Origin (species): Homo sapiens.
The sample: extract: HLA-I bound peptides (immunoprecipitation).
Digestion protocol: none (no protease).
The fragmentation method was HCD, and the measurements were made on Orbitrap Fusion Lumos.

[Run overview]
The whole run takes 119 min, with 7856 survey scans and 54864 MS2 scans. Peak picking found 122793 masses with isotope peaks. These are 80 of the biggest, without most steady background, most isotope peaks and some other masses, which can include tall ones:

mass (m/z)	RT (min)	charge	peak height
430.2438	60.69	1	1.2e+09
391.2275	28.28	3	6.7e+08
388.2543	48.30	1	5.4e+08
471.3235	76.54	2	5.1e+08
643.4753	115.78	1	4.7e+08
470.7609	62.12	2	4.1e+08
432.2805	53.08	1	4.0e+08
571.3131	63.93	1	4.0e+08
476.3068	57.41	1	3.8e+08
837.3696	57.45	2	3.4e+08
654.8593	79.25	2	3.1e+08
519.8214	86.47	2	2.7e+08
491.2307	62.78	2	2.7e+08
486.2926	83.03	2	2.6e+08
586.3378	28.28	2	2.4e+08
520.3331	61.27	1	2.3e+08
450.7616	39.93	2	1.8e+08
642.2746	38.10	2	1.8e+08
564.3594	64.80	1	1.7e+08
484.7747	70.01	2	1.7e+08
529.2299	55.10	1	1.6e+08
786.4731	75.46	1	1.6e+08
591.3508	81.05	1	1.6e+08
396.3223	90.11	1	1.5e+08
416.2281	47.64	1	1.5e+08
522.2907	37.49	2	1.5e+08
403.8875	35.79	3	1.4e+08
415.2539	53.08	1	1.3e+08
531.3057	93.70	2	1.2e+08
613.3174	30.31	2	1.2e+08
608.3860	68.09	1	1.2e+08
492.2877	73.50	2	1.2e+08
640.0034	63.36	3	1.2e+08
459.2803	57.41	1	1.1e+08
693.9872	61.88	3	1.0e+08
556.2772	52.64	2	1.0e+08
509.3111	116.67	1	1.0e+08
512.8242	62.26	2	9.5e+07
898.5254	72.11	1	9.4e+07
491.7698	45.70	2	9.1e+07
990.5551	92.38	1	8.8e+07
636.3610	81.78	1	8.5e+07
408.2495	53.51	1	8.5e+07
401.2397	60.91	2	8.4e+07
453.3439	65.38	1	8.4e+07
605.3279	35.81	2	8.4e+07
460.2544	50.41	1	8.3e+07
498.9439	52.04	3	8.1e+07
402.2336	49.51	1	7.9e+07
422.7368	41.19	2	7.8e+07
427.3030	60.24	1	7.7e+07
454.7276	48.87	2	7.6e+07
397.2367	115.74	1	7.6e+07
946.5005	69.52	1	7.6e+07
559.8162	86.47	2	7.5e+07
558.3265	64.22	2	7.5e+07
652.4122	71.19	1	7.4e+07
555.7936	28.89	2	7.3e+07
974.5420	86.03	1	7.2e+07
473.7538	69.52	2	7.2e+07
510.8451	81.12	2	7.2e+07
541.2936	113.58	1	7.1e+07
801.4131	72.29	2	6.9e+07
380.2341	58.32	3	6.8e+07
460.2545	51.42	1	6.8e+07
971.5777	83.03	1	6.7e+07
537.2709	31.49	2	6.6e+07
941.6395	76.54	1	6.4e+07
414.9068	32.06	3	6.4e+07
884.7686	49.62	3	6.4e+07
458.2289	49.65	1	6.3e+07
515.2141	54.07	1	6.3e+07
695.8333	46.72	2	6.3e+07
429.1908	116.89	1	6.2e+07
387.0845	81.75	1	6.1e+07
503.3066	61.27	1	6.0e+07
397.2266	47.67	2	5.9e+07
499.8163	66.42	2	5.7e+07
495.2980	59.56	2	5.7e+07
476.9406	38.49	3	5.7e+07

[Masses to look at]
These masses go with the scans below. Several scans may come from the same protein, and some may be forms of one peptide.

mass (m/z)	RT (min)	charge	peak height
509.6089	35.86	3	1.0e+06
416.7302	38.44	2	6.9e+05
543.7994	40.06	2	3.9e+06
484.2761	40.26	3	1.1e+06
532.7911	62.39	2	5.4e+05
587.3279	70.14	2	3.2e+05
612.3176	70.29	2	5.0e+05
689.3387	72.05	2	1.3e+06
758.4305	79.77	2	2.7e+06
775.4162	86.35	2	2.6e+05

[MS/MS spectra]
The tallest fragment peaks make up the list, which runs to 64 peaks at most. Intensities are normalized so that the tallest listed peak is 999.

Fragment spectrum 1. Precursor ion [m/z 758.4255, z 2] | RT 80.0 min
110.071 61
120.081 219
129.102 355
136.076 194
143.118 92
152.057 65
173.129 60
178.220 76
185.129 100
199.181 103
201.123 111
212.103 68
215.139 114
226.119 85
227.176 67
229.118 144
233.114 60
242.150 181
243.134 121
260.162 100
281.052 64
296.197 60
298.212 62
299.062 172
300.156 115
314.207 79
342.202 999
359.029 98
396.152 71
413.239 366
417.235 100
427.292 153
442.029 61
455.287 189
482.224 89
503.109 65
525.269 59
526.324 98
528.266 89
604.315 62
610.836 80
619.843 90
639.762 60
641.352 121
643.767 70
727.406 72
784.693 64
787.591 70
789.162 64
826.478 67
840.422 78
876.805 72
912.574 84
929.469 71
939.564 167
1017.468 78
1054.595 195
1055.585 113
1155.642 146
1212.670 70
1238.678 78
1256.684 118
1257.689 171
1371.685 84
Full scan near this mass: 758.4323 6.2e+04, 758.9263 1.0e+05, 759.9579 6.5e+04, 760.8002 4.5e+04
Assignments:
- y2+ +QL, 260.162
- b2+ +LD, 229.118
- b3+ +L, 342.202
- b8+, 826.478
- b9+ +I, 939.564
- b10+ +D, 1054.595
- b11+ +T, 1155.642
- b12+ +T, 1256.684
- y2-H2O+, 242.150
- y2-NH3+, 243.134
- b12-H2O+, 1238.678
- b12-H2O++, 619.843
- a2+, 201.123
- a3+, 314.207
- internal AID, 300.156
- b12+ isotope, 1257.689
Rank 1: LDLSGLRAIDTTQL (99%)
Source protein: Phosphoenolpyruvate carboxykinase [GTP], mitochondrial (PCK2, Q16822)

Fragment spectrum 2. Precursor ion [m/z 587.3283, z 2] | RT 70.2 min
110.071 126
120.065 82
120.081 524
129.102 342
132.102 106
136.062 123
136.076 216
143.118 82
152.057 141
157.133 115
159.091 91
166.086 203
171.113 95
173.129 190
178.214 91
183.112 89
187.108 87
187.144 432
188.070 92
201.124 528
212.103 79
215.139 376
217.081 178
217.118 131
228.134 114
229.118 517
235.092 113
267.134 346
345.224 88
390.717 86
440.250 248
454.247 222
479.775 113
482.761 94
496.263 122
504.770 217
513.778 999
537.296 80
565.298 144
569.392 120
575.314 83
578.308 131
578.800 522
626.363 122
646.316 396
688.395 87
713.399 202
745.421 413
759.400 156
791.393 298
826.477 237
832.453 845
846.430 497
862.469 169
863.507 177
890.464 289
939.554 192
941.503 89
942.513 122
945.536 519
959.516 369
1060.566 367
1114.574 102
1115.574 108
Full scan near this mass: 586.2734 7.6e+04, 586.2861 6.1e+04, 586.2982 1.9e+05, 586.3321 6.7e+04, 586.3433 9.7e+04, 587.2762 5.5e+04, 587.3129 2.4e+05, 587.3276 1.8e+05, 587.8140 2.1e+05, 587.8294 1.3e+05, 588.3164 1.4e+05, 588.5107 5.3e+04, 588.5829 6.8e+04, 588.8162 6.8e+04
Against scan 1, the neutral mass is about 342.19 Da lighter. Shared peaks include that scan's b2+, b8+ and b9+.
Assignments:
- y1+ +T, 120.065
- y2+ +D, 235.092
- y5+ +RAI, 575.314
- y6+ +L, 688.395
- y7+ +G, 745.421
- y8+ +S, 832.453
- y9+ +L, 945.536
- y10+ +D, 1060.566
- b2+ +LD, 229.118
- b8+, 826.477
- b9+ +I, 939.554
- y2-H2O+, 217.081
- a2+, 201.124
Rank 1: LDLSGLRAIDT (99%)
Source protein: Phosphoenolpyruvate carboxykinase [GTP], mitochondrial (PCK2, Q16822)

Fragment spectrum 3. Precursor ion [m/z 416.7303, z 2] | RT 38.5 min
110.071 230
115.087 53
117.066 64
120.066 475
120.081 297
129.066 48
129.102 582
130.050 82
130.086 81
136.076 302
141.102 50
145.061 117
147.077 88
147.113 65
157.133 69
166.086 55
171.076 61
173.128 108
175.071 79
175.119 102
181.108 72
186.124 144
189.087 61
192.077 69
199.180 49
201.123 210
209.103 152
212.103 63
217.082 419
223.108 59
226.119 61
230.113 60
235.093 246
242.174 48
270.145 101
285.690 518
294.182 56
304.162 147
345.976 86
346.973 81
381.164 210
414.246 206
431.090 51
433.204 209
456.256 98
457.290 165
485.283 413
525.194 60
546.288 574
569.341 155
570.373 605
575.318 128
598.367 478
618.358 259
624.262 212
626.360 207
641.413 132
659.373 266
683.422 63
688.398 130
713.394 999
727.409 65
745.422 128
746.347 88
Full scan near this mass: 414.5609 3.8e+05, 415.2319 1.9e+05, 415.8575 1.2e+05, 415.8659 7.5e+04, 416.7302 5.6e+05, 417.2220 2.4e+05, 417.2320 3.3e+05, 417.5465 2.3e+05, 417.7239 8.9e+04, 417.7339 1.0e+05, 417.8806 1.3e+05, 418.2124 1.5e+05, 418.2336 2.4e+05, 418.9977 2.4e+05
Against scan 2, the neutral mass is about 341.20 Da lighter. Recurring here: that scan's y1+, y2+, y5+, y6+ and y7+. Moved by the same mass: that scan's b8+ to 485.283 (b5+ here), b9+ to 598.367 (b6+ here).
Assignments:
- y1+ +T, 120.066
- y2+ +D, 235.093
- y5+ +RAI, 575.318
- y6+ +L, 688.398
- y7+ +G, 745.422
- b2+ +SG, 145.061
- b4+ +LR, 414.246
- b5+ +A, 485.283
- b6+ +I, 598.367
- b7+ +D, 713.394
- y2-H2O+, 217.082
- y7-H2O+, 727.409
- a2+, 117.066
- a5+, 457.290
- a6+, 570.373
- internal RAID, 456.256
Rank 1: SGLRAIDT (99%)
Source protein: Phosphoenolpyruvate carboxykinase [GTP], mitochondrial (PCK2, Q16822)

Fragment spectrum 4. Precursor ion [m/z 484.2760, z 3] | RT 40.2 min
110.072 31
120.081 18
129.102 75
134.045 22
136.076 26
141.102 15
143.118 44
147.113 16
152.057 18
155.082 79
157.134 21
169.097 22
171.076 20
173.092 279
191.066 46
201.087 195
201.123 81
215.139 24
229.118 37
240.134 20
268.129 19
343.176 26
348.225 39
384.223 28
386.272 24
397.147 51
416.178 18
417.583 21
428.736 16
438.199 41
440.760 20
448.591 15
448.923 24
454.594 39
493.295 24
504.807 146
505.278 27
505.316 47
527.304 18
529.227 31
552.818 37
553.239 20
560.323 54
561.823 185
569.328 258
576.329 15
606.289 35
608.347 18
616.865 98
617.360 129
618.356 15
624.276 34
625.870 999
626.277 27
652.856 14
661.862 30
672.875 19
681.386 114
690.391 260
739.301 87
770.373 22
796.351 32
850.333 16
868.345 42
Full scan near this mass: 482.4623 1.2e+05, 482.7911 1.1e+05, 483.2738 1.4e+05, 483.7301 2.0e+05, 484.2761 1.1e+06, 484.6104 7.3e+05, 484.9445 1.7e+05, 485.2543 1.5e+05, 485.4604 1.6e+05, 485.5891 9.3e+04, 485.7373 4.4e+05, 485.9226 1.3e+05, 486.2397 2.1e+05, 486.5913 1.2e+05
Assignments:
- y1+ +K, 147.113
- y5++, 348.225
- y8++ +ALE, 504.807
- y9++ +E, 569.328
- y10++ +L, 625.870
- y10+++, 417.583
- y11++ +E, 690.391
- b2+ +AE, 201.087
- b11++, 652.856
- y1-H2O+, 129.102
- y9-H2O++, 560.323
- y10-H2O++, 616.865
- y10-NH3++, 617.360
- y11-H2O++, 681.386
- a2+, 173.092
- imm H, 110.072
Rank 1: AELEALERRVHK (99%)
Source protein: Phosphoenolpyruvate carboxykinase [GTP], mitochondrial (PCK2, Q16822)

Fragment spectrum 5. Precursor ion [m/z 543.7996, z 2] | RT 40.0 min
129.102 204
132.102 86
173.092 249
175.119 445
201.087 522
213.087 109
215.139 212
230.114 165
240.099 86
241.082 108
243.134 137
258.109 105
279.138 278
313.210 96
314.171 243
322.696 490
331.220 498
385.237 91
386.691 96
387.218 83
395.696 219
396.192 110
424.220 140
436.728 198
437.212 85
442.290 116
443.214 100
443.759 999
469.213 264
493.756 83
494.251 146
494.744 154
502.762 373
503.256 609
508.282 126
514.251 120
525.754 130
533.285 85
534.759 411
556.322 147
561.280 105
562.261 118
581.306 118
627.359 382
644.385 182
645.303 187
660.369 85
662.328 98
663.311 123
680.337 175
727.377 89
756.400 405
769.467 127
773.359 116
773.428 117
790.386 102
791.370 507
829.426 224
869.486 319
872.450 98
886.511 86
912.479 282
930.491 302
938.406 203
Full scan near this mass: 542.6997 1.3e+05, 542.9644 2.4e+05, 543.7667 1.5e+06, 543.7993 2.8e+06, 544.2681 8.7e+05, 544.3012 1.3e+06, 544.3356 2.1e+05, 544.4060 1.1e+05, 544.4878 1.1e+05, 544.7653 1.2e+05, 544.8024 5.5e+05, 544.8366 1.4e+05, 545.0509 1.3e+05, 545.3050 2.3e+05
Relative to scan 4, the neutral mass is about 364.22 Da lighter. The peaks in common include that scan's b2+. Shifted by that mass, divided by the ion's charge: that scan's y8++ to 322.696 (y5++ here), y9++ to 387.218 (y6++ here), y10++ to 443.759 (y7++ here), y11++ to 508.282 (y8++ here).
Assignments:
- y1+ +R, 175.119
- y2+ +R, 331.220
- y5+ +ALE, 644.385
- y5++, 322.696
- y6+ +E, 773.428
- y6++, 387.218
- y7+ +L, 886.511
- y7++, 443.759
- y8++ +E, 508.282
- b2+ +AE, 201.087
- b3+ +L, 314.171
- b4+ +E, 443.214
- b5+ +A, 514.251
- b8+ +LER, 912.479
- y2-H2O+, 313.210
- y4-NH3+, 556.322
- y5-NH3+, 627.359
- y6-NH3+, 756.400
- y7-NH3+, 869.486
- a2+, 173.092
- internal EL-CO, 215.139
- internal EL, 243.134
Rank 1: AELEALERR (99%)
Source protein: Phosphoenolpyruvate carboxykinase [GTP], mitochondrial (PCK2, Q16822)

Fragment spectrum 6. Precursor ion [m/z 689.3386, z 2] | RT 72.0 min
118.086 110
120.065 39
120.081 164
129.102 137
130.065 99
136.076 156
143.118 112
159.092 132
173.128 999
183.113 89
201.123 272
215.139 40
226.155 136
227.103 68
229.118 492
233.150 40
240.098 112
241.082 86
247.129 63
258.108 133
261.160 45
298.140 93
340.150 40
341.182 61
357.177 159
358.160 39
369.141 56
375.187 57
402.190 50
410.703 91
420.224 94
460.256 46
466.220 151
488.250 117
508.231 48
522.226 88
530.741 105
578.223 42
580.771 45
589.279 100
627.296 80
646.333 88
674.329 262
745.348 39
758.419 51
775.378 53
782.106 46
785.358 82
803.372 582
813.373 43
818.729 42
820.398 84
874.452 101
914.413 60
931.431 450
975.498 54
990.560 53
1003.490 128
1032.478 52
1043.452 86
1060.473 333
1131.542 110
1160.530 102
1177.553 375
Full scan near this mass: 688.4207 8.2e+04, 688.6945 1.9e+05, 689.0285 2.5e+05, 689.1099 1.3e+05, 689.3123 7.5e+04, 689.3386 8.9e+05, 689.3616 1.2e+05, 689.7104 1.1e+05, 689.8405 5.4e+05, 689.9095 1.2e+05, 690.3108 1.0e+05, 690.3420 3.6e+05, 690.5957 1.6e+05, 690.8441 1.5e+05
Assignments:
- y1+ +V, 118.086
- y2+ +E, 247.129
- y3+ +Q, 375.187
- y9+, 1177.553
- y9++, 589.279
- b2+ +SL, 201.123
- b7+, 874.452
- b8+ +E, 1003.490
- b9+ +Q, 1131.542
- y2-H2O+, 229.118
- y3-H2O+, 357.177
- y3-NH3+, 358.160
- y9-NH3+, 1160.530
- y9-NH3++, 580.771
- b2-H2O+, 183.113
- a2+, 173.128
- a8+, 975.498
- internal PK, 226.155
- internal EQ-H2O, 240.098
- internal EQ, 258.108
- internal PKD, 341.182
- internal PKDF, 488.250
- internal DFWE, 578.223
- internal PKDFW, 674.329
- internal PKDFWE, 803.372
- imm F, 120.081
- imm W, 159.092
Rank 1: SLPKDFWEQEV (99%)
Source protein: Phosphoenolpyruvate carboxykinase [GTP], mitochondrial (PCK2, Q16822)

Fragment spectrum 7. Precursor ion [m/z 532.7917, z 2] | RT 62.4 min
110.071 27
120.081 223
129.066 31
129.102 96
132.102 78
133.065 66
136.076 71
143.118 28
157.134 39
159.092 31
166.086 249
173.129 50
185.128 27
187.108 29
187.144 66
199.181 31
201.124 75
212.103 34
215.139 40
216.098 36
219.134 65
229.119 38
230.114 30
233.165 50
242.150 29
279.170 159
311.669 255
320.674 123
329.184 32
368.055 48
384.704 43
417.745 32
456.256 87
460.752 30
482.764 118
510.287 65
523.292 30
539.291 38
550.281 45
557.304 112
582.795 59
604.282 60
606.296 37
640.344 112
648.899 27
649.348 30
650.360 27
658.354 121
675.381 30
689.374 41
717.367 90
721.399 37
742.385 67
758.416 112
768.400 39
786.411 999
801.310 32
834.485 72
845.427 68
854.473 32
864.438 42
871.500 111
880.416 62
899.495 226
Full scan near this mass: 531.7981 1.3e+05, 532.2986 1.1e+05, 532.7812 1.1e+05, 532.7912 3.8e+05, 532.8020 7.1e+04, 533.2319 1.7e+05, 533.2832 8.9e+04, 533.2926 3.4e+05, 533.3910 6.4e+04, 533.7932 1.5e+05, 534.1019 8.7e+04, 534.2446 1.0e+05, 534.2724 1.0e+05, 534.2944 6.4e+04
Assignments:
- y1+ +F, 166.086
- y2+ +L, 279.170
- b4+, 456.256
- b5+ +T, 557.304
- b6+ +T, 658.354
- b7+ +Q, 786.411
- b8+ +L, 899.495
- b5-H2O+, 539.291
- b6-H2O+, 640.344
- b6-H2O++, 320.674
- b7-H2O+, 768.400
- b7-H2O++, 384.704
- a7+, 758.416
- a8+, 871.500
- internal AI-CO, 157.134
- internal AI, 185.128
- internal ID-CO, 201.124
- internal TQ-H2O, 212.103
- internal ID, 229.119
- internal TQ, 230.114
- internal QL, 242.150
- imm F, 120.081
Rank 1: RAIDTTQLF (99%)
Source protein: Phosphoenolpyruvate carboxykinase [GTP], mitochondrial (PCK2, Q16822)

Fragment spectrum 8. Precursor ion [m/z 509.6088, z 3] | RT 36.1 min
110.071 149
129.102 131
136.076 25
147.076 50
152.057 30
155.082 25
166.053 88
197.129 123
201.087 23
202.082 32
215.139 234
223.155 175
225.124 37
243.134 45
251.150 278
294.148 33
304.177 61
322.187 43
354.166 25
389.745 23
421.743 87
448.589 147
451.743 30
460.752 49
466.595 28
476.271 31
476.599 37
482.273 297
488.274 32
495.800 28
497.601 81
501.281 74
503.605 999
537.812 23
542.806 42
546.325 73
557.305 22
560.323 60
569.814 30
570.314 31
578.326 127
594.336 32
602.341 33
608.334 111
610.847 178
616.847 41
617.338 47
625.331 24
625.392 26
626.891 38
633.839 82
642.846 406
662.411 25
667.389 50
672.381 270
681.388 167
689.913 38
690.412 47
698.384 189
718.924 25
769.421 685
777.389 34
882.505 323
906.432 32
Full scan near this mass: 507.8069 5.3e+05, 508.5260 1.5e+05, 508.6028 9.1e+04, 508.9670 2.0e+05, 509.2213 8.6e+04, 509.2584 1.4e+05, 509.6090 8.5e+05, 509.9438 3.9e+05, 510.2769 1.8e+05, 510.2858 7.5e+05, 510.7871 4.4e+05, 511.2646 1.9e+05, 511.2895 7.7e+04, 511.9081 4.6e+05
Assignments:
- y1+ +M[Oxidation], 166.053
- y2+ +K, 294.148
- y6++, 421.743
- y8++ +LE, 542.806
- y9++ +A, 578.326
- y10++ +E, 642.846
- y11+++ +L, 466.595
- b2+ +EL, 243.134
- b10++, 617.338
- b11++ +K, 681.388
- y6-CH4SO++, 389.745
- y9-CH4SO++, 546.325
- y9-NH3++, 569.814
- y10-CH4SO++, 610.847
- y10-H2O++, 633.839
- b2-H2O+, 225.124
- b3-H2O+, 354.166
- b10-H2O++, 608.334
- b11-H2O++, 672.381
- a2+, 215.139
- p-CH4SO+++, 488.274
- p-H2O+++, 503.605
- internal EA, 201.087
- imm H, 110.071
- y9-NH3++ isotope, 570.314
Rank 1: ELEALERRVHKM[Oxidation] (99%)
Source protein: Phosphoenolpyruvate carboxykinase [GTP], mitochondrial (PCK2, Q16822)

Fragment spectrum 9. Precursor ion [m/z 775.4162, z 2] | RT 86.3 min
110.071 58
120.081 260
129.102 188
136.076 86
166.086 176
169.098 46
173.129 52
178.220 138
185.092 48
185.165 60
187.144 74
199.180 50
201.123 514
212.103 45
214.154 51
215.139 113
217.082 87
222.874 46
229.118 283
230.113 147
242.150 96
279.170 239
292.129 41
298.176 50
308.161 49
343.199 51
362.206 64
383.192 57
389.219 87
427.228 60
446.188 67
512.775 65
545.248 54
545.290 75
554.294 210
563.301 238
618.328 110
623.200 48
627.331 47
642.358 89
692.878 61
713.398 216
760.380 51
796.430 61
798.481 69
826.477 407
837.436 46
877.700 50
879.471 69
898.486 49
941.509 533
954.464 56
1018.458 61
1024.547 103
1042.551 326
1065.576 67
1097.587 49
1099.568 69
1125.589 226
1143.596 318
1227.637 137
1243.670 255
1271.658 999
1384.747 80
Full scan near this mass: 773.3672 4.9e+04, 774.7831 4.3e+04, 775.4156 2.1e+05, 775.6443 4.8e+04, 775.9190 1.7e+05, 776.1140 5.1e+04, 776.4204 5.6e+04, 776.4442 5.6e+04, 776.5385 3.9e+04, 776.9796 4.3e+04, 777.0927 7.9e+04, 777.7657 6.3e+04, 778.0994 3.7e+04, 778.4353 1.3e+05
Against scan 7, the neutral mass is about 485.25 Da heavier. Shared peaks include scan 7's y1+ and y2+. Shifted by that mass: that scan's b4+ to 941.509 (b9+ here), b5+ to 1042.551 (b10+ here), b6+ to 1143.596 (b11+ here), b7+ to 1271.658 (b12+ here), b8+ to 1384.747 (b13+ here).
Assignments:
- y1+ +F, 166.086
- y2+ +L, 279.170
- y7+, 837.436
- b2+ +DL, 229.118
- b6+, 642.358
- b7+ +A, 713.398
- b8+ +I, 826.477
- b9+ +D, 941.509
- b10+ +T, 1042.551
- b11+ +T, 1143.596
- b12+ +Q, 1271.658
- b13+ +L, 1384.747
- b13++, 692.878
- y3-H2O+, 389.219
- b10-H2O+, 1024.547
- b10-H2O++, 512.775
- b11-H2O+, 1125.589
- b11-H2O++, 563.301
- b12-H2O++, 627.331
- a2+, 201.123
- a8+, 798.481
- a12+, 1243.670
- internal TQ-H2O, 212.103
- internal QL-CO, 214.154
- internal DT, 217.082
- internal TQ, 230.113
- internal QL, 242.150
- internal TQL, 343.199
- internal DTTQ, 446.188
- imm F, 120.081
Rank 1: DLSGLRAIDTTQLF (99%)
Source protein: Phosphoenolpyruvate carboxykinase [GTP], mitochondrial (PCK2, Q16822)

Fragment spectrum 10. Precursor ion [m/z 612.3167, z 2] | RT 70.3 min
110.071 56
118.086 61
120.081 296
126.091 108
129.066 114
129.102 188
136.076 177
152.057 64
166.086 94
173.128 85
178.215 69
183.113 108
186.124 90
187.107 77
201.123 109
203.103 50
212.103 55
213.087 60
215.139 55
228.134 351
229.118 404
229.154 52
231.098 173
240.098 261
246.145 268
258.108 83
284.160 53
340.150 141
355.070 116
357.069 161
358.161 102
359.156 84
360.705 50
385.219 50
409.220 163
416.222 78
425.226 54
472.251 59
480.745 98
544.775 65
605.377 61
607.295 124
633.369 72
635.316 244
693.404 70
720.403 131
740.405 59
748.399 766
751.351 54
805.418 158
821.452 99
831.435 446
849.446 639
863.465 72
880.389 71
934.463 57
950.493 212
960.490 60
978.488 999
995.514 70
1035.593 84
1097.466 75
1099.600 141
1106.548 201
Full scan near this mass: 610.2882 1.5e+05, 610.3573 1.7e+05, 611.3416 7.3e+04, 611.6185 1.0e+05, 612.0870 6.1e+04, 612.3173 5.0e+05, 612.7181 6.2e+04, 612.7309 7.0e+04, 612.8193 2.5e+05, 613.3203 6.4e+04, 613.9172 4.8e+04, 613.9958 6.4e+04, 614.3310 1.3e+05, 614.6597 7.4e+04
Assignments:
- y1+ +V, 118.086
- y2+ +Q, 246.145
- y8+, 995.514
- b2+ +DI, 229.118
- b3+ +R, 385.219
- b4+ +S, 472.251
- b5+ +Y, 635.316
- b6+ +L, 748.399
- b7+ +T, 849.446
- b7++, 425.226
- b8+ +E, 978.488
- b9+ +Q, 1106.548
- y2-H2O+, 228.134
- y3-NH3+, 358.161
- b7-H2O+, 831.435
- b7-H2O++, 416.222
- b8-H2O++, 480.745
- b9-H2O++, 544.775
- a2+, 201.123
- a6+, 720.403
- a7+, 821.452
- a8+, 950.493
- internal TE-CO, 203.103
- internal TE-H2O, 213.087
- internal LT, 215.139
- internal TE, 231.098
- internal EQ-H2O, 240.098
- internal EQ, 258.108
- internal TEQ, 359.156
- imm Y, 136.076
Rank 1: DIRSYLTEQV (99%)
Source protein: Phosphoenolpyruvate carboxykinase [GTP], mitochondrial (PCK2, Q16822)

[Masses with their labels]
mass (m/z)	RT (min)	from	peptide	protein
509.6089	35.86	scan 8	ELEALERRVHKM[Oxidation]	PCK2
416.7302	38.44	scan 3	SGLRAIDT	PCK2
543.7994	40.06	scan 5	AELEALERR	PCK2
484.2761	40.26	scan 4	AELEALERRVHK	PCK2
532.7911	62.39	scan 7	RAIDTTQLF	PCK2
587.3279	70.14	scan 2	LDLSGLRAIDT	PCK2
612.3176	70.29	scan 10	DIRSYLTEQV	PCK2
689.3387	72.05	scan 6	SLPKDFWEQEV	PCK2
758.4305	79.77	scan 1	LDLSGLRAIDTTQL	PCK2
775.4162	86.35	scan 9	DLSGLRAIDTTQLF	PCK2

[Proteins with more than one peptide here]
- Scans 1, 2, 3, 4, 5, 6, 7, 8, 9 and 10: 10 peptides of Phosphoenolpyruvate carboxykinase [GTP], mitochondrial (PCK2, Q16822). These scans cover residues 582-607, 609-618 and 628-640 of its 640 residues.